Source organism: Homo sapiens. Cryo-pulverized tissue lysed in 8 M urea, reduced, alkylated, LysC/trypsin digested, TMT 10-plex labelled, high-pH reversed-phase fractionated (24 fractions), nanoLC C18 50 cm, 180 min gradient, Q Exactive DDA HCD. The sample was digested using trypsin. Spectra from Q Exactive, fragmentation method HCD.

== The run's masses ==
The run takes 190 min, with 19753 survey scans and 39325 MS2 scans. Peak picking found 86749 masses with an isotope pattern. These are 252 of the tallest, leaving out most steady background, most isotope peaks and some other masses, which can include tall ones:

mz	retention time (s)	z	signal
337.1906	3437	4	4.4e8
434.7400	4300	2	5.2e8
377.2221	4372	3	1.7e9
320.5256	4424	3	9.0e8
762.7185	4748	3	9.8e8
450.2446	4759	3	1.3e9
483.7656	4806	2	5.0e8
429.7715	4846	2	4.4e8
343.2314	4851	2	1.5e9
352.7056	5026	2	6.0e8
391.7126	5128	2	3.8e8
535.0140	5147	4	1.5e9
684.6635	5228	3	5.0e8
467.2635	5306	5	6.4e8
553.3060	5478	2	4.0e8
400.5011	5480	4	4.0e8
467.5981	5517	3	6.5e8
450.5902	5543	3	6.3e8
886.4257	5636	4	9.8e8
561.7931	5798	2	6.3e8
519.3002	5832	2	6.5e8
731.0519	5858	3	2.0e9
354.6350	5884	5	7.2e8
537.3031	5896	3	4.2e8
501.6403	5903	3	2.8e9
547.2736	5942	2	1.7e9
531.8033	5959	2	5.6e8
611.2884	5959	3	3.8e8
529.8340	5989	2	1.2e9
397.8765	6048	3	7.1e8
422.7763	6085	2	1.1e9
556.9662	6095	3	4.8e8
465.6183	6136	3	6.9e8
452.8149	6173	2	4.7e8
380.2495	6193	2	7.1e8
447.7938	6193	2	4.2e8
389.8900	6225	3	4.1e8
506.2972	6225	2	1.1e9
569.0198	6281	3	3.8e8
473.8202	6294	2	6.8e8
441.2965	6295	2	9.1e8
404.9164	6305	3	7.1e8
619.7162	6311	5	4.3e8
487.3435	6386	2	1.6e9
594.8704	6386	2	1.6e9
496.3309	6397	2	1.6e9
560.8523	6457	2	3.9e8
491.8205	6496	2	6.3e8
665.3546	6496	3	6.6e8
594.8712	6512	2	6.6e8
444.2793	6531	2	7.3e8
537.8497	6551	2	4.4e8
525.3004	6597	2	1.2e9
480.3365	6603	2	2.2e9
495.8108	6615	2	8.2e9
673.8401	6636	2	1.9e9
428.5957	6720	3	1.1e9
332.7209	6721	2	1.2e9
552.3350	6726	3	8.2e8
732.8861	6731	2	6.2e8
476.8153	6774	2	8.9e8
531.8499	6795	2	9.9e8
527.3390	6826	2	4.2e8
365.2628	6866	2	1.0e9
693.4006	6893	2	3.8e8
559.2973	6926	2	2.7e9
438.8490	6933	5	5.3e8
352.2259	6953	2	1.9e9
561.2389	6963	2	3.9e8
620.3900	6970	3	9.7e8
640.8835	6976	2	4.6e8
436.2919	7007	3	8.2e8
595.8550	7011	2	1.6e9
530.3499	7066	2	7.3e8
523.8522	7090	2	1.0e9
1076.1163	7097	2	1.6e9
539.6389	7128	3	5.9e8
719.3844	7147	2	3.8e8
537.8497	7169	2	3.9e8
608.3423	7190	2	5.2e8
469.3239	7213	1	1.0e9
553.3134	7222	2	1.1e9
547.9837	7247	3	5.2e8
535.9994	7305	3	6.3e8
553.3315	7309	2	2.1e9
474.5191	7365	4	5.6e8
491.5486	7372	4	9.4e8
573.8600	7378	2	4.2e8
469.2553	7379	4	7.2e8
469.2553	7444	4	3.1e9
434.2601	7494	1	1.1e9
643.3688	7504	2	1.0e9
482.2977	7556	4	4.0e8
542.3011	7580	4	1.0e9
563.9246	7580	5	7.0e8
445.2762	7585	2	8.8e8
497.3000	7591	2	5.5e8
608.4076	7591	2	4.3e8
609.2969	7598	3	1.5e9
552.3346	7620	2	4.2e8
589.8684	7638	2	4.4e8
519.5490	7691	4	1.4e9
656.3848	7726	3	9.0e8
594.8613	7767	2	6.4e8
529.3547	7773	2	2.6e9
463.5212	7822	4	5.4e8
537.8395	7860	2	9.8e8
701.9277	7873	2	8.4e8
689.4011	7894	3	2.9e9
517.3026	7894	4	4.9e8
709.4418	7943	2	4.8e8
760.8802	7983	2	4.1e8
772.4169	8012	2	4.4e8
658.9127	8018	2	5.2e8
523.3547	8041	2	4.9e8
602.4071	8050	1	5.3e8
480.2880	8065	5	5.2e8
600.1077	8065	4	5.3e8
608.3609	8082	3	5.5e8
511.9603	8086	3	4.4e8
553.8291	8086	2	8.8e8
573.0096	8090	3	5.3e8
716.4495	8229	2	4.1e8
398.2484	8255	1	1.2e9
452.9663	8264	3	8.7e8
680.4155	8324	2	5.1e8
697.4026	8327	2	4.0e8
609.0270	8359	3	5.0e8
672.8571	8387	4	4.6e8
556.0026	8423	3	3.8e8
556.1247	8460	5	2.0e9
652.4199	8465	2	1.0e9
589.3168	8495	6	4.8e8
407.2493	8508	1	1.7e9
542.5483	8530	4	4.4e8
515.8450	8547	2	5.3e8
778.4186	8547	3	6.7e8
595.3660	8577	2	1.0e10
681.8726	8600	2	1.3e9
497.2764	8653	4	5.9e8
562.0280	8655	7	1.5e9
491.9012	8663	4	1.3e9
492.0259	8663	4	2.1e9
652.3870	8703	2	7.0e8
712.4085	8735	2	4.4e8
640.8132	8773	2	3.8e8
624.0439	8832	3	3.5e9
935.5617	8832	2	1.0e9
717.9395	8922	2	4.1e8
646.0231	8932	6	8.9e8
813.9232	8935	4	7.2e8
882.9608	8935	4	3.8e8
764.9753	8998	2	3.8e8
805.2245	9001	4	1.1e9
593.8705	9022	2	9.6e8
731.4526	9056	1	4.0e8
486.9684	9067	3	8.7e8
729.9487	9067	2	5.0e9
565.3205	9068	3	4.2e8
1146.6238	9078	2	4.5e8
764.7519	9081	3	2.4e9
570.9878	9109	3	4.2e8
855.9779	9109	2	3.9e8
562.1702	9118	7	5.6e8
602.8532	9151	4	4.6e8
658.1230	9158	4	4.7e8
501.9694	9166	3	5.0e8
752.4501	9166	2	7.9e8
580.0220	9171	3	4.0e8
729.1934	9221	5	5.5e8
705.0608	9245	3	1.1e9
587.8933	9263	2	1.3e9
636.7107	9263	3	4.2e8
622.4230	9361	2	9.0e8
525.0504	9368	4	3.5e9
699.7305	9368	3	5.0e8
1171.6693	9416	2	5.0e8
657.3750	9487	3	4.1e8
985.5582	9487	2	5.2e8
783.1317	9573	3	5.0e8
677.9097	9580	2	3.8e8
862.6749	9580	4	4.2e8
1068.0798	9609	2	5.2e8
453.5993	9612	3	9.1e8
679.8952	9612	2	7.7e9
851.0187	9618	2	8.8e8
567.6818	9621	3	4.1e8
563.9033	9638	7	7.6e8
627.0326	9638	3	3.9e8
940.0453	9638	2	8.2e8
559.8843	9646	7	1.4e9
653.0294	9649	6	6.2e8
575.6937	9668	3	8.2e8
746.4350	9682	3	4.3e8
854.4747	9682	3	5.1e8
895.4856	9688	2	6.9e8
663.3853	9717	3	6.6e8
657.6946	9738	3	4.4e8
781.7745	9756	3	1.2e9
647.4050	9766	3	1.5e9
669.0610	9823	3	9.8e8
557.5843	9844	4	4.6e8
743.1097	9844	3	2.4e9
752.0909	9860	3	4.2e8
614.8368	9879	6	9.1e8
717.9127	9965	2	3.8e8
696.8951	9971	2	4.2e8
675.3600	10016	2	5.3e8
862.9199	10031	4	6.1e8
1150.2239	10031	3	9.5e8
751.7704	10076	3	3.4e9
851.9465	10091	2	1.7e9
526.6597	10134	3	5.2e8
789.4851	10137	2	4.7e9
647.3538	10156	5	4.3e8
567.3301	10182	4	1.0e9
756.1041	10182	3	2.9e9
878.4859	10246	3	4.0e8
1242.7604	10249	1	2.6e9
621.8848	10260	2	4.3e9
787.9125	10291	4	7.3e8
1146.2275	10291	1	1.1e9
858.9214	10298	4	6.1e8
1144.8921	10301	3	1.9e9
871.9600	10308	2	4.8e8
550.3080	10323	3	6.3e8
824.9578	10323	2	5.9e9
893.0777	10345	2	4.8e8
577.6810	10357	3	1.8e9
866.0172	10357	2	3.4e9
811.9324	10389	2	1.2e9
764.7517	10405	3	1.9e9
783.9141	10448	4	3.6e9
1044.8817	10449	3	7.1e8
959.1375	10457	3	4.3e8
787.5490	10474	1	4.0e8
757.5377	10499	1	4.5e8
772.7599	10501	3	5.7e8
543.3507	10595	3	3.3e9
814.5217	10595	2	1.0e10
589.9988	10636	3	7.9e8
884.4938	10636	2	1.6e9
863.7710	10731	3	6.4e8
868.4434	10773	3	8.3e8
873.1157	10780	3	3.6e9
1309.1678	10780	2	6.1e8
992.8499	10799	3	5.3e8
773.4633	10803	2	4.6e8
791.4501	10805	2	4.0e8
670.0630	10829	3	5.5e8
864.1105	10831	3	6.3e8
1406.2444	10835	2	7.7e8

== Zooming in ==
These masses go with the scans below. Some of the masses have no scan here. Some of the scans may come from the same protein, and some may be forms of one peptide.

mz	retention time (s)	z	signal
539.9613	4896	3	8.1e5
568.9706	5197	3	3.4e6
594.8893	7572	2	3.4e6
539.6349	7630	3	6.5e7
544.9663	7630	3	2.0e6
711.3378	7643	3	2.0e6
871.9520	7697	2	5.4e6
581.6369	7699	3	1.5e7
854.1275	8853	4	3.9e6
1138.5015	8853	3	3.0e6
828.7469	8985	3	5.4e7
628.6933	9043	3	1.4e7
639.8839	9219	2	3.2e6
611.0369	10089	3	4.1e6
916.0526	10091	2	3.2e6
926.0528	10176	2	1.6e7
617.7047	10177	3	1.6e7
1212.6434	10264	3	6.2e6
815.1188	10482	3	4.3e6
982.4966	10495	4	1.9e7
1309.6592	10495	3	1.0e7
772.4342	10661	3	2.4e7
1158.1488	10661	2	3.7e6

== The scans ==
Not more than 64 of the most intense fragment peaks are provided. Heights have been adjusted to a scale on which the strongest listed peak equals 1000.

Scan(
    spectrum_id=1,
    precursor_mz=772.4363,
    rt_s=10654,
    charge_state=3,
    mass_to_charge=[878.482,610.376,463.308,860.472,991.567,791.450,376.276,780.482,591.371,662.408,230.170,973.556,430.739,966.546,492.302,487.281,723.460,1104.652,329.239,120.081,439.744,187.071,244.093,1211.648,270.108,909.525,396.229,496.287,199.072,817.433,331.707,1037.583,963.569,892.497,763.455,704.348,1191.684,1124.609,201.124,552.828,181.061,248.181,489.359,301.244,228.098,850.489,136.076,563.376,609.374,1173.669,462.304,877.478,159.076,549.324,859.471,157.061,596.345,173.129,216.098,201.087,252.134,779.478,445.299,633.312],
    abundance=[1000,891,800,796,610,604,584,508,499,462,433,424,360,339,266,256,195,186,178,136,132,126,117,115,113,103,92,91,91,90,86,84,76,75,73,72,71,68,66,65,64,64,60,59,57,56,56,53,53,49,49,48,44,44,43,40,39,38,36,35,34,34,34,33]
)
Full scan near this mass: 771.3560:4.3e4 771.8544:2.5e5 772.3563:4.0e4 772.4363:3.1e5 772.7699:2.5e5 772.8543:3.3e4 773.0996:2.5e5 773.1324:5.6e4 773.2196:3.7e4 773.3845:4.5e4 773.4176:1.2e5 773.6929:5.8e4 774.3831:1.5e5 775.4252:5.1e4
Peptide matches:
1) [TMT6plex]-VYVAESLISSAGEGLFSK[TMT6plex] - very high, 99%
Peak labels: {"878.482": "b6", "610.376": "y3", "463.308": "y2", "860.472": "b6-18", "991.567": "b7", "791.450": "b5", "376.276": "y1", "780.482": "y5", "591.371": "b3", "662.408": "b4", "230.170": "cleaved tag", "973.556": "b7-18", "966.546": "y7", "492.302": "b2", "723.460": "y4", "1104.652": "b8", "329.239": "b1", "120.081": "imm. F", "187.071": "internal-GE", "244.093": "internal-GEG", "1211.648": "y10", "909.525": "y6", "1037.583": "y8", "963.569": "a7", "892.497": "y6-17", "763.455": "y5-17", "1191.684": "b9", "1124.609": "y9", "201.124": "internal-SL", "301.244": "a1", "850.489": "a6", "136.076": "imm. Y", "563.376": "a3", "1173.669": "b9-18", "159.076": "internal-SA", "173.129": "internal-SL-28", "216.098": "internal-SAG", "201.087": "internal-AE", "445.299": "y2-18"}

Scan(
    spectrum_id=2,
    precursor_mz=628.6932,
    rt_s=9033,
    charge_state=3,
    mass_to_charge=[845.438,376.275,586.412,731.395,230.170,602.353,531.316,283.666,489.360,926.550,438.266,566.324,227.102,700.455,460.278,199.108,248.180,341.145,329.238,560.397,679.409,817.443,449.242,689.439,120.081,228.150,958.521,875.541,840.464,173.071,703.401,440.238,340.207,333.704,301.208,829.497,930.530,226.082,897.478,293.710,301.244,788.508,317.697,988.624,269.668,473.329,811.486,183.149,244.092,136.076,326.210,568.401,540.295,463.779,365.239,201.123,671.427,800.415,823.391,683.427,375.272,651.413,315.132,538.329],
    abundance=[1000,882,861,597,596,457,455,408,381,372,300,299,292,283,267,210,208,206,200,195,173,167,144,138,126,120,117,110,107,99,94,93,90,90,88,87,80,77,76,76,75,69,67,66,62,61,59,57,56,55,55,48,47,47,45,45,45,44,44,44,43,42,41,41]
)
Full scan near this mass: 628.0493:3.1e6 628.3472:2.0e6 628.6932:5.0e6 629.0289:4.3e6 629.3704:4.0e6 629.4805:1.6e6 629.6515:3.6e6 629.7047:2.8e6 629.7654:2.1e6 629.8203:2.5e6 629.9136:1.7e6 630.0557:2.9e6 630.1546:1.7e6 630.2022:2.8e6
Peptide matches:
1) [TMT6plex]-VMAAENIPENPLK[TMT6plex] - very high, 99%
Peak labels: {"845.438": "b6", "376.275": "y1", "586.412": "y3", "731.395": "b5", "230.170": "cleaved tag", "602.353": "b4", "531.316": "b3", "489.360": "y2", "926.550": "y6", "227.102": "internal-PE", "700.455": "y4", "460.278": "b2", "199.108": "internal-PE-28", "341.145": "internal-PEN", "329.238": "b1", "817.443": "a6", "958.521": "b7", "703.401": "a5", "829.497": "y5", "930.530": "a7", "226.082": "internal-EN-18", "293.710": "y3^2", "301.244": "a1", "811.486": "y5-18", "244.092": "internal-EN", "568.401": "y3-18", "463.779": "y6^2", "683.427": "y4-17", "315.132": "internal-AEN"}

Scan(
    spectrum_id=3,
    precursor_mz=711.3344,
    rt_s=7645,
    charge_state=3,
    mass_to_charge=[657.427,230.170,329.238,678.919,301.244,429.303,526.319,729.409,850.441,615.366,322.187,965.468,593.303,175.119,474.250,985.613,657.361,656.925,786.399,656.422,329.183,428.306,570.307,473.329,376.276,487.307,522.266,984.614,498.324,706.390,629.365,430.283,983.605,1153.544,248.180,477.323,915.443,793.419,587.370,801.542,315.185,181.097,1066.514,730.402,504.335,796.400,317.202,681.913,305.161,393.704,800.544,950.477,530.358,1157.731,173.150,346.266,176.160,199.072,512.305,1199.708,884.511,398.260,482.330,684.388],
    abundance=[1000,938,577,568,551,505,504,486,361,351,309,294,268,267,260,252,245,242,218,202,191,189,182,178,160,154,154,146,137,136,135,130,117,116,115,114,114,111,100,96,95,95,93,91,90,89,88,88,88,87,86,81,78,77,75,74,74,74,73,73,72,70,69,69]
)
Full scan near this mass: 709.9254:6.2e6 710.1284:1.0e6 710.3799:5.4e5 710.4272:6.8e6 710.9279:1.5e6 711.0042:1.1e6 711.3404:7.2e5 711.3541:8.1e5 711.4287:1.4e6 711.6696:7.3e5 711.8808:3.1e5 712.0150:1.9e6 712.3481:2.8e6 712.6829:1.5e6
Peptide matches:
1) [TMT6plex]-VMNM[Oxidation]EESTN[Deamidated]GSLAAEFR - moderate, 65%
2) [TMT6plex]-VM[Oxidation]NMEESTN[Deamidated]GSLAAEFR - very low, 30%
The site of the modification is ambiguous.
Peak labels (top candidate): {"230.170": "cleaved tag", "329.238": "b1", "301.244": "a1", "850.441": "y8", "322.187": "y2", "965.468": "y9", "593.303": "y5", "175.119": "y1", "657.361": "b4-64", "786.399": "b5-64", "329.183": "internal-GSLA", "522.266": "y4", "706.390": "y6", "1153.544": "y11", "915.443": "b6-64", "793.419": "y7", "1066.514": "y10", "305.161": "y2-17"}

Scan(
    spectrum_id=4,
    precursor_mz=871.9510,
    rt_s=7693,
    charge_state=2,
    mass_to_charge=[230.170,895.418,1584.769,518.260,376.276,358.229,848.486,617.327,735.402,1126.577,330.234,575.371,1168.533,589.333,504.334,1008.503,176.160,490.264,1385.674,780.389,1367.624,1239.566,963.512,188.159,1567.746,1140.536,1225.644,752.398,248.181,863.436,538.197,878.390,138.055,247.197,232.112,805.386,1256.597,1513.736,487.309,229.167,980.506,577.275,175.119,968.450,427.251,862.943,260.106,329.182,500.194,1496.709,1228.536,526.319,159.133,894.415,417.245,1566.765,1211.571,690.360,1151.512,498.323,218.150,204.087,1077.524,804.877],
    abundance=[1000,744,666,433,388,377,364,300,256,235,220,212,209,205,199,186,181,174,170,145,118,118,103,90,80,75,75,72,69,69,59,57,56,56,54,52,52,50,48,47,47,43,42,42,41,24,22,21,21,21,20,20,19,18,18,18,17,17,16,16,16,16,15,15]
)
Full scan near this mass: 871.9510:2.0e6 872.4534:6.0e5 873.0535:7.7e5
Peptide matches:
1) [TMT6plex]-QC[Carbamidomethyl]VYDLC[Carbamidomethyl]AQK[TMT6plex] - very high, 99%
Peak labels: {"230.170": "cleaved tag", "895.418": "b5", "518.260": "b2", "376.276": "y1", "358.229": "b1", "848.486": "y5", "617.327": "b3", "735.402": "y4", "1126.577": "y7", "330.234": "a1", "575.371": "y3", "1168.533": "b7", "589.333": "a3", "504.334": "y2", "1008.503": "b6", "490.264": "a2", "1385.674": "y9", "780.389": "b4", "1367.624": "b9", "1239.566": "b8", "963.512": "y6", "1140.536": "a7", "1225.644": "y8", "752.398": "a4", "863.436": "precursor-17^2", "538.197": "internal-C[Carbamidomethyl]VYD", "878.390": "b5-17", "232.112": "internal-C[Carbamidomethyl]V-28", "487.309": "y2-17", "980.506": "a6", "862.943": "precursor-18^2", "260.106": "internal-C[Carbamidomethyl]V", "1211.571": "a8", "1151.512": "b7-17"}

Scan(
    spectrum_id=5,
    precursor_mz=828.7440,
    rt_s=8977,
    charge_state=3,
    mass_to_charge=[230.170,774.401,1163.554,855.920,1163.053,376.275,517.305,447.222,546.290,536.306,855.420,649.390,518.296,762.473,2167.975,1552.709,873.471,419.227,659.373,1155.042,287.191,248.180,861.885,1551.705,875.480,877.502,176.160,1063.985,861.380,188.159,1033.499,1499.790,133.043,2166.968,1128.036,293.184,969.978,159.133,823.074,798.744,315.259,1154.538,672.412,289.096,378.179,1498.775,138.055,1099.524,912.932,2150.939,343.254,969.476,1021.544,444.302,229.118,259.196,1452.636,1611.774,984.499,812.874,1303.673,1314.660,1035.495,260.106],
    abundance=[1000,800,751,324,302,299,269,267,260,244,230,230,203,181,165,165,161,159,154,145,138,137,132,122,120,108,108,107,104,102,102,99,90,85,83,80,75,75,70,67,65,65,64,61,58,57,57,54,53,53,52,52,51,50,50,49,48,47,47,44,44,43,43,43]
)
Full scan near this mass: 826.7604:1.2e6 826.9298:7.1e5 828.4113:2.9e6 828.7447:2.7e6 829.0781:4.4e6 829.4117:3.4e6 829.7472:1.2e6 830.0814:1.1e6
Peptide matches:
1) [TMT6plex]-GC[Carbamidomethyl]VLDVC[Carbamidomethyl]MGGGDRDILC[Carbamidomethyl]K[TMT6plex] selected as M+1 - high, 90%
Peak labels: {"230.170": "cleaved tag", "774.401": "b5", "855.920": "y13^2 iso1", "376.275": "y1", "517.305": "y6^2", "447.222": "b2", "546.290": "b3", "536.306": "y2", "855.420": "y13^2", "649.390": "y3", "518.296": "a3", "762.473": "y4", "873.471": "b6", "419.227": "a2", "659.373": "b4", "287.191": "b1", "861.885": "b14^2 iso1", "877.502": "y5", "861.380": "b14^2", "1033.499": "b7", "133.043": "imm. C(cam)", "969.978": "y15^2 iso1", "912.932": "y14^2", "969.476": "y15^2", "229.118": "internal-LD", "259.196": "a1", "260.106": "internal-C[Carbamidomethyl]V"}

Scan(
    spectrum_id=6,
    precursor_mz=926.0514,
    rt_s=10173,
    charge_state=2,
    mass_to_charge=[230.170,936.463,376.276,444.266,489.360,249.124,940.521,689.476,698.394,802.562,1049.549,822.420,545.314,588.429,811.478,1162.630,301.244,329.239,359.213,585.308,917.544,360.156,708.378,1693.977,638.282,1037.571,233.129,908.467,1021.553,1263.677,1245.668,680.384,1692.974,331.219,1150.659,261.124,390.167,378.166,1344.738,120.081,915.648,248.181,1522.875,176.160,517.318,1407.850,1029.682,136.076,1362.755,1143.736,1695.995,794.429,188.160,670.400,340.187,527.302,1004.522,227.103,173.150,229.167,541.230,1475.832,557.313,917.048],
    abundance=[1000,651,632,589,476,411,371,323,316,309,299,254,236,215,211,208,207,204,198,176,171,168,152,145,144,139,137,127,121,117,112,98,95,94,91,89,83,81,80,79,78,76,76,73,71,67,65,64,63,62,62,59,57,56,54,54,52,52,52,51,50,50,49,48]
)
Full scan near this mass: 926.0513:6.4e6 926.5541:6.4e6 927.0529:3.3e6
Peptide matches:
1) [TMT6plex]-VDTYNNILTVLK[TMT6plex] - very high, 99%
Peak labels: {"230.170": "cleaved tag", "936.463": "b6", "376.276": "y1", "444.266": "b2", "489.360": "y2", "689.476": "y4", "802.562": "y5", "1049.549": "b7", "822.420": "b5", "545.314": "b3", "588.429": "y3", "1162.630": "b8", "301.244": "a1", "329.239": "b1", "917.544": "precursor-17^2", "708.378": "b4", "908.467": "a6", "1021.553": "a7", "1263.677": "b9", "1245.668": "b9-18", "680.384": "a4", "1344.738": "b10-18", "915.648": "y6", "1522.875": "y11", "517.318": "a3", "1407.850": "y10", "1029.682": "y7", "136.076": "imm. Y", "1362.755": "b10", "1143.736": "y8", "794.429": "a5", "527.302": "b3-18", "1475.832": "b11", "917.048": "precursor-18^2"}

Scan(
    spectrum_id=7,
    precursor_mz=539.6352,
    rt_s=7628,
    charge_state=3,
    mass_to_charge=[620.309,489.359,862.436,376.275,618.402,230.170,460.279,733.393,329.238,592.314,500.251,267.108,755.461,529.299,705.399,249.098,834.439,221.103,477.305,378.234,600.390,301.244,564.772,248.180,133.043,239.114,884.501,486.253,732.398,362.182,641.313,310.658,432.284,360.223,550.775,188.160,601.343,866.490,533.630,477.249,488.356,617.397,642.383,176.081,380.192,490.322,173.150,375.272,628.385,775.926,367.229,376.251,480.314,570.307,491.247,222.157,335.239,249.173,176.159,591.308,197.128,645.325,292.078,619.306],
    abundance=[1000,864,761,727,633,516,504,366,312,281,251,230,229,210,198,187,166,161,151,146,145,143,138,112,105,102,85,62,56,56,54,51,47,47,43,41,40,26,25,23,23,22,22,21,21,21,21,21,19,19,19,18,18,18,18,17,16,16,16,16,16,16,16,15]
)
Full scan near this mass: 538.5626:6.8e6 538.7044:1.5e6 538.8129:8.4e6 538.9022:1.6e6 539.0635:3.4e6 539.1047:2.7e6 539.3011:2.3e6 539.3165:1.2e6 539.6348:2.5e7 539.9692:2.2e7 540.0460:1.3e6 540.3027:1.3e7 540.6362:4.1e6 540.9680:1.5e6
Peptide matches:
1) [TMT6plex]-VMC[Carbamidomethyl]IEHEIK[TMT6plex] - very high, 99%
Peak labels: {"620.309": "b3", "489.359": "y2", "862.436": "b5", "376.275": "y1", "618.402": "y3", "230.170": "cleaved tag", "460.279": "b2", "733.393": "b4", "329.238": "b1", "592.314": "a3", "500.251": "b6^2", "267.108": "internal-EH", "755.461": "y4", "705.399": "a4", "249.098": "internal-EH-18", "834.439": "a5", "378.234": "y4^2", "600.390": "y3-18", "301.244": "a1", "564.772": "b7^2", "133.043": "imm. C(cam)", "239.114": "internal-EH-28", "884.501": "y5", "362.182": "internal-IEH-18", "432.284": "a2", "866.490": "y5-18", "533.630": "precursor-18^3", "380.192": "internal-IEH", "570.307": "y7-18^2", "491.247": "b6-18^2", "292.078": "internal-MC[Carbamidomethyl]"}

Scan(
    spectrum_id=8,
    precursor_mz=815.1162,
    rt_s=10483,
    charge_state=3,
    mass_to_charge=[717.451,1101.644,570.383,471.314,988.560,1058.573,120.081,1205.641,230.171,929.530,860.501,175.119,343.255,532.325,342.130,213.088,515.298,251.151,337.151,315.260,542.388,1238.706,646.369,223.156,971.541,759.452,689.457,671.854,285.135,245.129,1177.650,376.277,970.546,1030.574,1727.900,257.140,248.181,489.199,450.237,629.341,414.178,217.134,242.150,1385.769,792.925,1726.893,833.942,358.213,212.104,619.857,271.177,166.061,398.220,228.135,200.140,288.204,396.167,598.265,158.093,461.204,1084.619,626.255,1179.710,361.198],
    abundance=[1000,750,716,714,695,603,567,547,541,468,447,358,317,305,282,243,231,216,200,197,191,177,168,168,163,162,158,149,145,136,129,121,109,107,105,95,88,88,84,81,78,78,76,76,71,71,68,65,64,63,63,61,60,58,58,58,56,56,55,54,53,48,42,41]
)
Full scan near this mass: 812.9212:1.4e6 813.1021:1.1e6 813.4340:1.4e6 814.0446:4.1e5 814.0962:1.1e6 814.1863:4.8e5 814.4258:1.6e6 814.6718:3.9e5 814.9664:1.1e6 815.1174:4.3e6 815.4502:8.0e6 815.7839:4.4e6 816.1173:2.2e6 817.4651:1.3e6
Peptide matches:
1) [TMT6plex]-IQVFPDEFHLQTLNPFLR - very high, 99%
Peak labels: {"717.451": "b4", "1101.644": "y9", "570.383": "b3", "471.314": "b2", "988.560": "y8", "1058.573": "b7", "120.081": "imm. F", "1205.641": "b8", "230.171": "cleaved tag", "929.530": "b6", "860.501": "y7", "175.119": "y1", "343.255": "b1", "532.325": "y4", "342.130": "internal-PDE", "213.088": "internal-PD", "515.298": "y4-17", "251.151": "internal-HL", "315.260": "a1", "542.388": "a3", "1238.706": "y10", "646.369": "y5", "223.156": "internal-HL-28", "971.541": "y8-17", "759.452": "y6", "689.457": "a4", "671.854": "b9^2", "285.135": "internal-FH", "245.129": "internal-FP", "1177.650": "a8", "970.546": "y8-18", "1030.574": "a7", "1727.900": "y14 iso1", "257.140": "internal-FH-28", "489.199": "internal-FPDE", "629.341": "y5-17", "414.178": "internal-EFH", "217.134": "internal-FP-28", "242.150": "internal-LQ", "1385.769": "y11", "1726.893": "y14", "833.942": "b12-18^2", "358.213": "internal-PFL", "212.104": "internal-NP", "619.857": "y10^2", "271.177": "y2-17", "398.220": "internal-FHL", "228.135": "internal-QV", "200.140": "internal-QV-28", "288.204": "y2", "396.167": "internal-EFH-18", "158.093": "y1-17", "1084.619": "y9-17", "626.255": "internal-PDEFH"}

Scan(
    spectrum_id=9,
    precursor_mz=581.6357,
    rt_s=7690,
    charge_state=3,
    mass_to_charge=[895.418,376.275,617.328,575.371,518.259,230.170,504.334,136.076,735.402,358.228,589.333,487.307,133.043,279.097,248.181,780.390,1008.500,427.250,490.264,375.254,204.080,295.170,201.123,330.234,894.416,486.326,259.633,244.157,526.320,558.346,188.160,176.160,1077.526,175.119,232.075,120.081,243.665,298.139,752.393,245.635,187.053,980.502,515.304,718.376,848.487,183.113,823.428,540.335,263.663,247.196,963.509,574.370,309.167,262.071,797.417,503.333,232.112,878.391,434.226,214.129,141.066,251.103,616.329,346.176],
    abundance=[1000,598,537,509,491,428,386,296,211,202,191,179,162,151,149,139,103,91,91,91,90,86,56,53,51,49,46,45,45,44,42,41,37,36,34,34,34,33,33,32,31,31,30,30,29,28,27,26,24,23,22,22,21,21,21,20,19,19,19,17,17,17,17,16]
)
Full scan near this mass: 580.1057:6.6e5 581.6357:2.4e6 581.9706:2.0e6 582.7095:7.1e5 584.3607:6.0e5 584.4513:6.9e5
The same neutral mass as scan 4, at another charge and at about the same time. Shared peaks include scan 4's b5, b6, y1, y2, y3, y4, y5 and y6.
Peptide matches:
1) [TMT6plex]-QC[Carbamidomethyl]VYDLC[Carbamidomethyl]AQK[TMT6plex] - very high, 99%
Peak labels: {"895.418": "b5", "376.275": "y1", "617.328": "b3", "575.371": "y3", "518.259": "b2", "230.170": "cleaved tag", "504.334": "y2", "136.076": "imm. Y", "735.402": "y4", "358.228": "b1", "589.333": "a3", "487.307": "y2-17", "133.043": "imm. C(cam)", "279.097": "internal-YD", "780.390": "b4", "1008.500": "b6", "490.264": "a2", "204.080": "internal-C[Carbamidomethyl]A-28", "330.234": "a1", "486.326": "y2-18", "244.157": "y2-17^2", "558.346": "y3-17", "232.075": "internal-C[Carbamidomethyl]A", "752.393": "a4", "980.502": "a6", "718.376": "y4-17", "848.487": "y5", "963.509": "y6", "878.391": "b5-17", "251.103": "internal-YD-28"}

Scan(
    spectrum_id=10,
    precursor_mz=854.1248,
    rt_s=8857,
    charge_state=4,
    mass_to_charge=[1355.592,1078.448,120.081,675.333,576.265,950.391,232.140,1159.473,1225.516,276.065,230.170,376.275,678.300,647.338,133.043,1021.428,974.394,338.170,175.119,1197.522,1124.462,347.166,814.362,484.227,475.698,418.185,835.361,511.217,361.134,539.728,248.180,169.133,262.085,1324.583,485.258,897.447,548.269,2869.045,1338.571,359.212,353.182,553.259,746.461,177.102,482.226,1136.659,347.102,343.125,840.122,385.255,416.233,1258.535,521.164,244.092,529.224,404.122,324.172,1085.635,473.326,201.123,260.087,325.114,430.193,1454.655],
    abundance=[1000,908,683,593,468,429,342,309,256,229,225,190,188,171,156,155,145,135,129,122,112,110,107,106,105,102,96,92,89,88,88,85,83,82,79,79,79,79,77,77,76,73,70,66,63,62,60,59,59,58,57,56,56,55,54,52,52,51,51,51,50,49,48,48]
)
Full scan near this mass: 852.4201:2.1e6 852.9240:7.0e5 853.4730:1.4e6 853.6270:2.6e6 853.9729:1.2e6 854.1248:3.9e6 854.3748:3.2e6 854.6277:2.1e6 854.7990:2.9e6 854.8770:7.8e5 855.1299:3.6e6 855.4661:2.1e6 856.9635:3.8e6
Peptide matches:
1) [TMT6plex]-EGC[Carbamidomethyl]VC[Carbamidomethyl]DAGFVLSGDTC[Carbamidomethyl]VPVGQC[Carbamidomethyl]GC[Carbamidomethyl]LHDGR selected as M+2 - very high, 99%
Peak labels: {"1355.592": "y12", "1078.448": "b8", "120.081": "imm. F", "675.333": "b4", "576.265": "b3", "950.391": "b6", "232.140": "y2", "1159.473": "y10", "1225.516": "b9", "276.065": "internal-C[Carbamidomethyl]D", "230.170": "cleaved tag", "678.300": "y12^2", "647.338": "a4", "133.043": "imm. C(cam)", "1021.428": "b7", "974.394": "y8", "175.119": "y1", "1197.522": "a9", "347.166": "y3", "814.362": "y7", "484.227": "y4", "835.361": "b5", "361.134": "internal-SGDT", "262.085": "internal-TC[Carbamidomethyl]", "1324.583": "b10", "548.269": "a3", "1338.571": "y12-17", "359.212": "b1", "347.102": "internal-C[Carbamidomethyl]DA", "416.233": "b2", "1258.535": "y11", "244.092": "internal-DAG", "404.122": "internal-C[Carbamidomethyl]DAG", "201.123": "internal-LS", "260.087": "internal-SGD", "1454.655": "y13"}

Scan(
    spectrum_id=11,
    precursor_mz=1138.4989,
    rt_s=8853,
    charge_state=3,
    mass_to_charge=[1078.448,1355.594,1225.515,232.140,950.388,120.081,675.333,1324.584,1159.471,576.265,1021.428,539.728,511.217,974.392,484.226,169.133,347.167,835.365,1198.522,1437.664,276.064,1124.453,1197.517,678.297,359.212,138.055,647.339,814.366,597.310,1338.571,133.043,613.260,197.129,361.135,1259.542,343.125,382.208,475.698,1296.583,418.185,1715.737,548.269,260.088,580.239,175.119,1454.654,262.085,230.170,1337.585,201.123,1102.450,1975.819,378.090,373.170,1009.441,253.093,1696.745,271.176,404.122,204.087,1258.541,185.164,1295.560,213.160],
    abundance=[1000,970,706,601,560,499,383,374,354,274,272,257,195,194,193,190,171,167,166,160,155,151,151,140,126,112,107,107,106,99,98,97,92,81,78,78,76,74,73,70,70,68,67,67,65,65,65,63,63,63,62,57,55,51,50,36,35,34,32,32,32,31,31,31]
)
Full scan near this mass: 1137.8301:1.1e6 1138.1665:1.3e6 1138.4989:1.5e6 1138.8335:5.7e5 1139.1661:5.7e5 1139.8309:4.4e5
Peptide matches:
1) [TMT6plex]-EGC[Carbamidomethyl]VC[Carbamidomethyl]DAGFVLSGDTC[Carbamidomethyl]VPVGQC[Carbamidomethyl]GC[Carbamidomethyl]LHDGR selected as M+2 - very high, 99%
Peak labels: {"1078.448": "b8", "1355.594": "y12", "1225.515": "b9", "232.140": "y2", "950.388": "b6", "120.081": "imm. F", "675.333": "b4", "1324.584": "b10", "1159.471": "y10", "576.265": "b3", "1021.428": "b7", "974.392": "y8", "484.226": "y4", "169.133": "internal-VP-28", "347.167": "y3", "835.365": "b5", "1198.522": "a9 iso1", "1437.664": "b11", "276.064": "internal-C[Carbamidomethyl]D", "1197.517": "a9", "678.297": "y12^2", "359.212": "b1", "647.339": "a4", "814.366": "y7", "597.310": "y5", "1338.571": "y12-17", "133.043": "imm. C(cam)", "197.129": "internal-VP", "361.135": "internal-SGDT", "1259.542": "y11 iso1", "382.208": "internal-PVGQ", "1296.583": "a10", "1715.737": "y15", "548.269": "a3", "260.088": "internal-SGD", "580.239": "y10^2", "175.119": "y1", "1454.654": "y13", "262.085": "internal-TC[Carbamidomethyl]", "230.170": "cleaved tag", "1337.585": "y12-18", "201.123": "internal-LS", "1102.450": "y9", "378.090": "internal-C[Carbamidomethyl]GC[Carbamidomethyl]", "373.170": "internal-LSGD", "253.093": "internal-HD", "1696.745": "b14", "404.122": "internal-C[Carbamidomethyl]DAG", "1258.541": "y11", "185.164": "internal-VL-28", "213.160": "internal-VL"}

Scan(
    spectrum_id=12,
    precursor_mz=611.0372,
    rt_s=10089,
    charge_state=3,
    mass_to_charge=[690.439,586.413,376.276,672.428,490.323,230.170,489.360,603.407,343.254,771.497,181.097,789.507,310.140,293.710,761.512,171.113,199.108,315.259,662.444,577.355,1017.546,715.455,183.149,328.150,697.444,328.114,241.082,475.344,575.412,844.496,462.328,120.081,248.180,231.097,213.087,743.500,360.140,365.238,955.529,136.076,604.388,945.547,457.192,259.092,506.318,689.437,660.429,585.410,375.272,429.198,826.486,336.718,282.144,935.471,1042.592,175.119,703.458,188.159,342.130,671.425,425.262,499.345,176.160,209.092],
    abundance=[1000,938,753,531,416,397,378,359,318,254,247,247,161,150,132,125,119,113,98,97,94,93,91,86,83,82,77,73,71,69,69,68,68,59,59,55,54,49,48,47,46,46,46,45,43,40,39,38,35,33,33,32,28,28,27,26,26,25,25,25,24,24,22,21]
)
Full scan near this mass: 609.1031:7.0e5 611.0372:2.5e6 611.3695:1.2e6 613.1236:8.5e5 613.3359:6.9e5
Peptide matches:
1) [TMT6plex]-LFLSVPTEEPLK[TMT6plex] - very high, 99%
Peak labels: {"690.439": "b4", "586.413": "y3", "376.276": "y1", "672.428": "b4-18", "490.323": "b2", "230.170": "cleaved tag", "489.360": "y2", "603.407": "b3", "343.254": "b1", "771.497": "b5-18", "181.097": "internal-PT-18", "789.507": "b5", "310.140": "internal-PTE-18", "293.710": "y3^2", "761.512": "a5", "171.113": "internal-PT-28", "199.108": "internal-PT", "315.259": "a1", "662.444": "a4", "715.455": "y4", "328.150": "internal-PTE", "697.444": "y4-18", "241.082": "internal-EE-18", "575.412": "a3", "844.496": "y5", "462.328": "a2", "120.081": "imm. F", "231.097": "internal-TE", "213.087": "internal-TE-18", "360.140": "internal-TEE", "945.547": "y6", "457.192": "internal-PTEE", "259.092": "internal-EE", "826.486": "y5-18", "1042.592": "y7", "342.130": "internal-TEE-18"}

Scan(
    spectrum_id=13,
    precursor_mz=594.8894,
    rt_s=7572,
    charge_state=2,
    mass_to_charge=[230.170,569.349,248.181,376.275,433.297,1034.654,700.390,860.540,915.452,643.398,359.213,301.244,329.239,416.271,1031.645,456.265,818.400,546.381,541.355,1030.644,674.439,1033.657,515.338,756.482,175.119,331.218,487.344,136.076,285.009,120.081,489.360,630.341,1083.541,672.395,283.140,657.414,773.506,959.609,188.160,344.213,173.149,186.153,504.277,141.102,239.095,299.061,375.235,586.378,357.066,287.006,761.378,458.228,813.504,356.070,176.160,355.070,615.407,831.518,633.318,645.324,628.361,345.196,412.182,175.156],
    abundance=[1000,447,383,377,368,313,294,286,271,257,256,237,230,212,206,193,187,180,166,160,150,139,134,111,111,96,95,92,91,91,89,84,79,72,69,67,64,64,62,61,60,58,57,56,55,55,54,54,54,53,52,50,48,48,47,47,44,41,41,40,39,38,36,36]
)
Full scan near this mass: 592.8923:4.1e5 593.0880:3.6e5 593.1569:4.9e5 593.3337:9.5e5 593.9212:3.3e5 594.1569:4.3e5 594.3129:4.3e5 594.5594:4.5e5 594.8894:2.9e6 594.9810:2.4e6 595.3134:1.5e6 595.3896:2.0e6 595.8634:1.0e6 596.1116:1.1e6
Peptide matches:
1) [TMT6plex]-VSVQLGK[TMT6plex] - very high, 99%
Peak labels: {"230.170": "cleaved tag", "376.275": "y1", "433.297": "y2", "860.540": "y6", "643.398": "b4", "301.244": "a1", "329.239": "b1", "416.271": "b2", "546.381": "y3", "674.439": "y4", "515.338": "b3", "756.482": "b5", "487.344": "a3", "657.414": "y4-17", "773.506": "y5", "586.378": "precursor-17^2", "813.504": "b6", "615.407": "a4"}

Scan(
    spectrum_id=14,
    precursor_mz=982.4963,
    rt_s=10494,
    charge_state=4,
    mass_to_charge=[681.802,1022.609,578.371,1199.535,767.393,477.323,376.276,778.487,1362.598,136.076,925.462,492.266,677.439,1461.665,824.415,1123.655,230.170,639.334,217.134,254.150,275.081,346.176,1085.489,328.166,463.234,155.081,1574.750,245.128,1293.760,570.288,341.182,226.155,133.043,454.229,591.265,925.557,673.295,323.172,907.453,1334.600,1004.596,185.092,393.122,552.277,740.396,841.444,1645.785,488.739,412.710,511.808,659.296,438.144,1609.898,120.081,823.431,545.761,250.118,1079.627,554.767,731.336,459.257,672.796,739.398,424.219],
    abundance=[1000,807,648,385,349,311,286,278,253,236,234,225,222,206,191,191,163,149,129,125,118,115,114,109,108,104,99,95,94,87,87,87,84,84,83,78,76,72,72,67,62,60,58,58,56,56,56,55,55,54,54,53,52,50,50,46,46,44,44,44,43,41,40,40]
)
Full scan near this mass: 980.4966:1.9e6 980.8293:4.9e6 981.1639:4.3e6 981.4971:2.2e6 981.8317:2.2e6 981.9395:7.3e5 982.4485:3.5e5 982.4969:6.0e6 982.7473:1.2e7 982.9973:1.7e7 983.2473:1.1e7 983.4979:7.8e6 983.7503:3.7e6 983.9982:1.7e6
Peptide matches:
1) [TMT6plex]-FDFQGTC[Carbamidomethyl]NYVLATTGC[Carbamidomethyl]PGVSTQGLTPFTVTTK[TMT6plex] - very high, 99%
Peak labels: {"1022.609": "y7", "578.371": "y3", "1199.535": "b8", "767.393": "b4", "477.323": "y2", "376.276": "y1", "778.487": "y5", "1362.598": "b9", "136.076": "imm. Y", "925.462": "b6", "492.266": "b2", "677.439": "y4", "1461.665": "b10", "824.415": "b5", "1123.655": "y8", "230.170": "cleaved tag", "639.334": "b3", "217.134": "internal-PF-28", "254.150": "internal-PGV", "275.081": "internal-C[Carbamidomethyl]N", "346.176": "internal-TPF", "1085.489": "b7", "328.166": "internal-TPF-18", "155.081": "internal-PG", "1574.750": "b11", "245.128": "internal-PF", "1293.760": "y10", "570.288": "internal-PGVSTQ", "341.182": "internal-PGVS", "133.043": "imm. C(cam)", "925.557": "y6", "907.453": "b6-18", "1334.600": "a9", "1004.596": "y7-18", "1645.785": "b12", "511.808": "y7^2", "438.144": "internal-C[Carbamidomethyl]NY", "1609.898": "y13", "120.081": "imm. F", "459.257": "internal-LTPF", "739.398": "a4"}

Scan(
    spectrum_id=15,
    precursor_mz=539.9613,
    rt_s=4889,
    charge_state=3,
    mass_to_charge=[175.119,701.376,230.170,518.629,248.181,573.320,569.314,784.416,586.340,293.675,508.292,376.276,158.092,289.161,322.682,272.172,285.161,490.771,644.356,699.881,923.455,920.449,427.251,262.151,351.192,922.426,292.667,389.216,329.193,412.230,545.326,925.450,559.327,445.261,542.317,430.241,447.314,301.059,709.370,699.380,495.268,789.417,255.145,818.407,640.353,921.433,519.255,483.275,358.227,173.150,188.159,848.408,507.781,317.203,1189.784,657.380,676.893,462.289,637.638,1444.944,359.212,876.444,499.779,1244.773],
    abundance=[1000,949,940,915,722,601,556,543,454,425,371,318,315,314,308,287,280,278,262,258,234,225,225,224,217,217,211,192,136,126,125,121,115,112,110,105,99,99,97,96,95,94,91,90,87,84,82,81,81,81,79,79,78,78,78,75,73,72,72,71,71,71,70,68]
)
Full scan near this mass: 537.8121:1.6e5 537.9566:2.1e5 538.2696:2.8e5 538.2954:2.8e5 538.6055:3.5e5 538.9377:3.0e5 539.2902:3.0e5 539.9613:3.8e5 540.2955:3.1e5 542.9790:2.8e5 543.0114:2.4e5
Peptide matches:
1) [TMT6plex]-GASQAGM[Oxidation]LAPGTRR - very high, 99%
Peak labels: {"175.119": "y1", "701.376": "b6", "230.170": "cleaved tag", "518.629": "precursor-64^3", "573.320": "b4", "569.314": "y5-17", "784.416": "b7-64", "586.340": "y5", "293.675": "y5^2", "158.092": "y1-17", "285.161": "y5-17^2", "644.356": "b5", "427.251": "b3-18", "329.193": "y6^2", "412.230": "internal-PGTR", "545.326": "a4", "445.261": "b3", "640.353": "y6-17", "358.227": "b2", "848.408": "b7", "657.380": "y6"}

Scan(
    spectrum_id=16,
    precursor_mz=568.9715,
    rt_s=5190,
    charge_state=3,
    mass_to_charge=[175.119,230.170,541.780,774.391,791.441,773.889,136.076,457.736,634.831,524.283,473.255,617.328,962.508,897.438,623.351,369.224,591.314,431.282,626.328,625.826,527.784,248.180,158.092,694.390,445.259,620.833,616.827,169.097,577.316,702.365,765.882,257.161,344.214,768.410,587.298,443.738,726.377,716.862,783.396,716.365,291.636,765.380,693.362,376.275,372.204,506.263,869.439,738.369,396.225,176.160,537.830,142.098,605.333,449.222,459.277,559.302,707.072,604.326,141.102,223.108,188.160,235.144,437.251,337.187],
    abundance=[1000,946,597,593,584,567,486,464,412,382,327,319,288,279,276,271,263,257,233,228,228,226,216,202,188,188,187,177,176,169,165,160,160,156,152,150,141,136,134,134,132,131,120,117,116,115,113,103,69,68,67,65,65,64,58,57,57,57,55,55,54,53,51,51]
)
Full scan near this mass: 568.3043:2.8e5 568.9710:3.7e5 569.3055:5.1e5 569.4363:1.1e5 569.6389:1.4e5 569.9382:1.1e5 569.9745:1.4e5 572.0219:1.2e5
Peptide matches:
1) [TMT6plex]-NQ[Deamidated]NRGNPAVSYVR - high, 95%
Peak labels: {"175.119": "y1", "230.170": "cleaved tag", "541.780": "b8^2", "791.441": "y7", "136.076": "imm. Y", "457.736": "b6^2", "634.831": "b10^2", "524.283": "y4", "473.255": "b2", "617.328": "internal-PAVSYV", "962.508": "y9", "897.438": "b6-17", "623.351": "y5", "591.314": "b9^2", "626.328": "b10-18^2 iso1", "625.826": "b10-18^2", "158.092": "y1-17", "694.390": "y6", "445.259": "a2", "616.827": "y11^2", "169.097": "internal-PA", "257.161": "y2-17", "344.214": "b1", "587.298": "b3", "726.377": "b4-17", "716.862": "b11^2 iso1", "783.396": "b5-17", "716.365": "b11^2", "372.204": "b4^2", "506.263": "b7^2", "396.225": "y7^2", "449.222": "b6-17^2", "559.302": "a3", "141.102": "internal-PA-28", "437.251": "y3"}

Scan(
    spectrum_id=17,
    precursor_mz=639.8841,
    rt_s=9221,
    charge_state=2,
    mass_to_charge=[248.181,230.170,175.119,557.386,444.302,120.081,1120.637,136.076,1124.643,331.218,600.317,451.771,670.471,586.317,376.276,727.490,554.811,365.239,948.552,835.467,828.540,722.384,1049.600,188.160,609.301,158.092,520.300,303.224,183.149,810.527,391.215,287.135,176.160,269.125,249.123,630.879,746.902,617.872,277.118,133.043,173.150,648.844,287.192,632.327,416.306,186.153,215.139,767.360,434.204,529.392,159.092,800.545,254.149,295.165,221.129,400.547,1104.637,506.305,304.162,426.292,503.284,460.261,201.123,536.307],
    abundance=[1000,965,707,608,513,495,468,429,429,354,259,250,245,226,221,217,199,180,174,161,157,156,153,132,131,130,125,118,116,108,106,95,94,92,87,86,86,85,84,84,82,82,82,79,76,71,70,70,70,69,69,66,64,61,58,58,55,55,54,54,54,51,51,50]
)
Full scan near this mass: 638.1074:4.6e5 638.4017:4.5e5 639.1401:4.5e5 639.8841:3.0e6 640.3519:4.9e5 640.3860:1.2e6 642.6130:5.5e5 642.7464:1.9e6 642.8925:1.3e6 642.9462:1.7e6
Peptide matches:
1) [TMT6plex]-TLIIGTFER - very high, 99%
Peak labels: {"230.170": "cleaved tag", "175.119": "y1", "557.386": "b3", "444.302": "b2", "120.081": "imm. F", "331.218": "b1", "670.471": "b4", "727.490": "b5", "948.552": "y8", "835.467": "y7", "828.540": "b6", "722.384": "y6", "609.301": "y5", "158.092": "y1-17", "303.224": "a1", "810.527": "b6-18", "287.135": "y2-17", "249.123": "internal-TF", "630.879": "precursor-18^2", "277.118": "internal-FE", "416.306": "a2", "434.204": "y3-17", "529.392": "a3", "800.545": "a6", "221.129": "internal-TF-28", "304.162": "y2", "426.292": "b2-18"}

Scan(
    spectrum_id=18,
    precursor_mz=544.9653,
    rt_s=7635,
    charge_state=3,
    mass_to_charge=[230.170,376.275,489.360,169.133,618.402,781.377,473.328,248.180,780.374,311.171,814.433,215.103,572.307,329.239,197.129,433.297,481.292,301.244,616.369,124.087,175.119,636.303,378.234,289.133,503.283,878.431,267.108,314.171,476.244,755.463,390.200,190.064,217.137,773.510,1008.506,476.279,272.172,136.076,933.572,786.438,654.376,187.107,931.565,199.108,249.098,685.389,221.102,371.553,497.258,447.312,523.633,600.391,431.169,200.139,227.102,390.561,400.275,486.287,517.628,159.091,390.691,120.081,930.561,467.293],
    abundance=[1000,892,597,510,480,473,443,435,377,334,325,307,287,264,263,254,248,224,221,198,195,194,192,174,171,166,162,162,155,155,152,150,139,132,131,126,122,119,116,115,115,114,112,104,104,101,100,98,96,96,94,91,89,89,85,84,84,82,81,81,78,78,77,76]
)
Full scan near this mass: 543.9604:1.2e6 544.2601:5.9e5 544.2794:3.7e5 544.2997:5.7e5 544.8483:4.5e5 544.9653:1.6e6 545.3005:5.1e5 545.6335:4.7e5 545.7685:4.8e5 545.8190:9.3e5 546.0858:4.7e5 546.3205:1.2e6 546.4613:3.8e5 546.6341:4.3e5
Against scan 7, this peptide measures about 15.99 Da heavier. The peaks in common include scan 7's b1, y1, y2, y3, y4 and y4^2. Shifted by that mass: that scan's b2 to 476.279, b3 to 636.303, b5 to 878.431.
Peptide matches:
1) [TMT6plex]-VM[Oxidation]C[Carbamidomethyl]IEHEIK[TMT6plex] - very high, 99%
Peak labels: {"230.170": "cleaved tag", "376.275": "y1", "489.360": "y2", "618.402": "y3", "814.433": "b5-64", "572.307": "b3-64", "329.239": "b1", "301.244": "a1", "636.303": "b3", "378.234": "y4^2", "878.431": "b5", "755.463": "y4", "476.279": "b2", "685.389": "b4-64", "523.633": "precursor-64^3", "600.391": "y3-18"}

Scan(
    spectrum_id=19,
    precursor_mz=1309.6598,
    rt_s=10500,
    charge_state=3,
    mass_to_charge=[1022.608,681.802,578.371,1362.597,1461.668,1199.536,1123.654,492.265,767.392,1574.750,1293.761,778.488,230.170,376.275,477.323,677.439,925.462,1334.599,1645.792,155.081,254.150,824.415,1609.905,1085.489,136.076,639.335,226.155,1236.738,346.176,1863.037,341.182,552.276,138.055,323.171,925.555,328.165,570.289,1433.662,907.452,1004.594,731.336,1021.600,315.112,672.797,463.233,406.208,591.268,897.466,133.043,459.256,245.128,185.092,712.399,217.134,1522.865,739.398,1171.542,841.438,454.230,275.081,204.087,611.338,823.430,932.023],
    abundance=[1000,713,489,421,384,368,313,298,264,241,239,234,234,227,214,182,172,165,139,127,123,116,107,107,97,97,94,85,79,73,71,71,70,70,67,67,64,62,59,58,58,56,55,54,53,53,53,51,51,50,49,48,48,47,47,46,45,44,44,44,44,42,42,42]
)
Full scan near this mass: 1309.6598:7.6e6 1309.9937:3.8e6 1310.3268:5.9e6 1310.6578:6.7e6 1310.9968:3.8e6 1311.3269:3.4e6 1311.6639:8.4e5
The same neutral mass as scan 14, in a different charge state and at about the same time. The peaks in common include that scan's y3, y4, y5, y6, y7, y8, y10 and y13.
Peptide matches:
1) [TMT6plex]-FDFQGTC[Carbamidomethyl]NYVLATTGC[Carbamidomethyl]PGVSTQGLTPFTVTTK[TMT6plex] - very high, 99%
Peak labels: {"1022.608": "y7", "578.371": "y3", "1362.597": "b9", "1461.668": "b10", "1199.536": "b8", "1123.654": "y8", "492.265": "b2", "767.392": "b4", "1574.750": "b11", "1293.761": "y10", "778.488": "y5", "230.170": "cleaved tag", "376.275": "y1", "477.323": "y2", "677.439": "y4", "925.462": "b6", "1334.599": "a9", "1645.792": "b12", "155.081": "internal-PG", "254.150": "internal-PGV", "824.415": "b5", "1609.905": "y13", "1085.489": "b7", "136.076": "imm. Y", "639.335": "b3", "1236.738": "y9", "346.176": "internal-TPF", "1863.037": "y16", "341.182": "internal-PGVS", "925.555": "y6", "328.165": "internal-TPF-18", "570.289": "internal-PGVSTQ", "1433.662": "a10", "907.452": "b6-18", "1004.594": "y7-18", "315.112": "internal-GC[Carbamidomethyl]P", "897.466": "a6", "133.043": "imm. C(cam)", "245.128": "internal-PF", "217.134": "internal-PF-28", "1522.865": "y12", "739.398": "a4", "1171.542": "a8", "275.081": "internal-C[Carbamidomethyl]N", "611.338": "a3", "932.023": "y16^2"}

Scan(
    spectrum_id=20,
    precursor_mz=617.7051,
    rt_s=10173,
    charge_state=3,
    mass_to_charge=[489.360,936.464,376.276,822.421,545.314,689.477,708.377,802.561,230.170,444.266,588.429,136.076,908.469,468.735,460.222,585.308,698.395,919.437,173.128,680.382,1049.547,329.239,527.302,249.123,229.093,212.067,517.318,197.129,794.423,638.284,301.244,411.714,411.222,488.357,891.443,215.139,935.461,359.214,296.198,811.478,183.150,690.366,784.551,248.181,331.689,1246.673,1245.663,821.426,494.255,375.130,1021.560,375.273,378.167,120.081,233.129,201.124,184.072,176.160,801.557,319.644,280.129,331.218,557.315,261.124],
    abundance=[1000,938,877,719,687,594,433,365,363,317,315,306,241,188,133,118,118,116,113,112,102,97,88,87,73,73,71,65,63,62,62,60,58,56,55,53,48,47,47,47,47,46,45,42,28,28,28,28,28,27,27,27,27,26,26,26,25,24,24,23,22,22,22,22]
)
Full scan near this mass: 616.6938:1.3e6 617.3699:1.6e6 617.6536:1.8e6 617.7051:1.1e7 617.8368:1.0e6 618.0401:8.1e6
Same neutral mass as scan 6, in a different charge state and at about the same time. Recurring here: scan 6's b5, b6, b7, y1, y2, y3, y4 and y5.
Peptide matches:
1) [TMT6plex]-VDTYNNILTVLK[TMT6plex] - very high, 99%
Peak labels: {"489.360": "y2", "936.464": "b6", "376.276": "y1", "822.421": "b5", "545.314": "b3", "689.477": "y4", "708.377": "b4", "802.561": "y5", "230.170": "cleaved tag", "444.266": "b2", "588.429": "y3", "136.076": "imm. Y", "908.469": "a6", "919.437": "b6-17", "173.128": "internal-TV-28", "680.382": "a4", "1049.547": "b7", "329.239": "b1", "527.302": "b3-18", "229.093": "internal-NN", "517.318": "a3", "197.129": "internal-LT-18", "794.423": "a5", "301.244": "a1", "215.139": "internal-LT", "690.366": "b4-18", "784.551": "y5-18", "1246.673": "b9-18 iso1", "1245.663": "b9-18", "201.124": "internal-TV"}

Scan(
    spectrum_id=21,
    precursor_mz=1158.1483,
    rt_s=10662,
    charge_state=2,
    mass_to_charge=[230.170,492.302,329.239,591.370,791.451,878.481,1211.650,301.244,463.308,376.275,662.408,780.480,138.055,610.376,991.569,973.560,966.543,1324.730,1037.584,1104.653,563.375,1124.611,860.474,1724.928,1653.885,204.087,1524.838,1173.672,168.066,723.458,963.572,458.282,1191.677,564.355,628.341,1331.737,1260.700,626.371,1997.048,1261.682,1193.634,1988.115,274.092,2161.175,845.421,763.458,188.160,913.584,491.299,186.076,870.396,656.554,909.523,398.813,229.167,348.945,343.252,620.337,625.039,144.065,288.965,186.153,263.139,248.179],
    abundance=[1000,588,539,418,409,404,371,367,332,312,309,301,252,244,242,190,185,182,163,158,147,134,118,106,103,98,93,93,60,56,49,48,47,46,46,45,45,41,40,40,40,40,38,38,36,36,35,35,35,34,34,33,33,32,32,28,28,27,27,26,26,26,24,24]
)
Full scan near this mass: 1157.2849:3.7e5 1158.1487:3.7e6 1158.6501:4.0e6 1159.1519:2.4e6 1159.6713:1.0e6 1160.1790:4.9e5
The same neutral mass as scan 1, at another charge and at about the same time. The peaks in common include scan 1's y3, y4, y5, y6, y7, y8, y9 and y10.
Peptide matches:
1) [TMT6plex]-VYVAESLISSAGEGLFSK[TMT6plex] - very high, 99%
Peak labels: {"230.170": "cleaved tag", "492.302": "b2", "329.239": "b1", "591.370": "b3", "791.451": "b5", "878.481": "b6", "1211.650": "y10", "301.244": "a1", "463.308": "y2", "376.275": "y1", "662.408": "b4", "780.480": "y5", "610.376": "y3", "991.569": "b7", "973.560": "b7-18", "966.543": "y7", "1324.730": "y11", "1037.584": "y8", "1104.653": "b8", "563.375": "a3", "1124.611": "y9", "860.474": "b6-18", "1724.928": "y15", "1653.885": "y14", "1524.838": "y13", "1173.672": "b9-18", "723.458": "y4", "963.572": "a7", "1191.677": "b9", "1331.737": "b11-18", "1260.700": "b10-18", "1193.634": "y10-18", "763.458": "y5-17", "909.523": "y6", "263.139": "internal-YV"}

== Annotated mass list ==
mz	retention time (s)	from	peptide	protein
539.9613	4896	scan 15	[TMT6plex]-GASQAGM[Oxidation]LAPGTRR	CNN3
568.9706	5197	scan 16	[TMT6plex]-NQ[Deamidated]NRGNPAVSYVR	FCGBP
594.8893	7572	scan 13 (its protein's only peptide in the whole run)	[TMT6plex]-VSVQLGK[TMT6plex]	DSN1 (rests on one peptide)
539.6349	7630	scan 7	[TMT6plex]-VMC[Carbamidomethyl]IEHEIK[TMT6plex]	STAT1
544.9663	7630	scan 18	[TMT6plex]-VM[Oxidation]C[Carbamidomethyl]IEHEIK[TMT6plex]	STAT1
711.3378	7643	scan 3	[TMT6plex]-VMNM[Oxidation]EESTN[Deamidated]GSLAAEFR (site uncertain)	STAT1
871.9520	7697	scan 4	[TMT6plex]-QC[Carbamidomethyl]VYDLC[Carbamidomethyl]AQK[TMT6plex]	FCGBP
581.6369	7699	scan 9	[TMT6plex]-QC[Carbamidomethyl]VYDLC[Carbamidomethyl]AQK[TMT6plex]	FCGBP
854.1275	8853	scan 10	[TMT6plex]-EGC[Carbamidomethyl]VC[Carbamidomethyl]DAGFVLSGDTC[Carbamidomethyl]VPVGQC[Carbamidomethyl]GC[Carbamidomethyl]LHDGR selected as M+2	FCGBP
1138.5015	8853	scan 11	[TMT6plex]-EGC[Carbamidomethyl]VC[Carbamidomethyl]DAGFVLSGDTC[Carbamidomethyl]VPVGQC[Carbamidomethyl]GC[Carbamidomethyl]LHDGR selected as M+2	FCGBP
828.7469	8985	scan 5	[TMT6plex]-GC[Carbamidomethyl]VLDVC[Carbamidomethyl]MGGGDRDILC[Carbamidomethyl]K[TMT6plex] selected as M+1	FCGBP
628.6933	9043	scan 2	[TMT6plex]-VMAAENIPENPLK[TMT6plex]	STAT1
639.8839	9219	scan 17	[TMT6plex]-TLIIGTFER	VPS35
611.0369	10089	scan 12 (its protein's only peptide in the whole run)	[TMT6plex]-LFLSVPTEEPLK[TMT6plex]	GRAMD2B (rests on one peptide)
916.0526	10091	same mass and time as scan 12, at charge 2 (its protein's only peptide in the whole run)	[TMT6plex]-LFLSVPTEEPLK[TMT6plex]	GRAMD2B (rests on one peptide)
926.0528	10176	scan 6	[TMT6plex]-VDTYNNILTVLK[TMT6plex]	VPS35
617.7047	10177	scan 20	[TMT6plex]-VDTYNNILTVLK[TMT6plex]	VPS35
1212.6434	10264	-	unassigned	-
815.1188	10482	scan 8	[TMT6plex]-IQVFPDEFHLQTLNPFLR	VPS35
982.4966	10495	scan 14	[TMT6plex]-FDFQGTC[Carbamidomethyl]NYVLATTGC[Carbamidomethyl]PGVSTQGLTPFTVTTK[TMT6plex]	FCGBP
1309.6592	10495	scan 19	[TMT6plex]-FDFQGTC[Carbamidomethyl]NYVLATTGC[Carbamidomethyl]PGVSTQGLTPFTVTTK[TMT6plex]	FCGBP
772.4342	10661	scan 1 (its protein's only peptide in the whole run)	[TMT6plex]-VYVAESLISSAGEGLFSK[TMT6plex]	SETD7 (rests on one peptide)
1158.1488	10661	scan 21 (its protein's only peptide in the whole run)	[TMT6plex]-VYVAESLISSAGEGLFSK[TMT6plex]	SETD7 (rests on one peptide)

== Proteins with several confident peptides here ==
- Scans 2, 3, 7 and 18: 3 peptides of Signal transducer and activator of transcription 1-alpha/beta (STAT1, P42224). These scans cover residues 153-161, 389-405 and 653-665 of its 750 residues.
- Scans 4, 5, 9, 10, 11, 14, 16 and 19: 5 peptides of IgGFc-binding protein (FCGBP, Q9Y6R7). These scans cover residues 1689-1733, 1904-1921, 4771-4799 and 5075-5084 of its 5405 residues.
- Scans 6, 8, 17 and 20: 3 peptides of Vacuolar protein sorting-associated protein 35 (VPS35, Q96QK1). These scans cover residues 267-284, 406-417 and 629-637 of its 796 residues.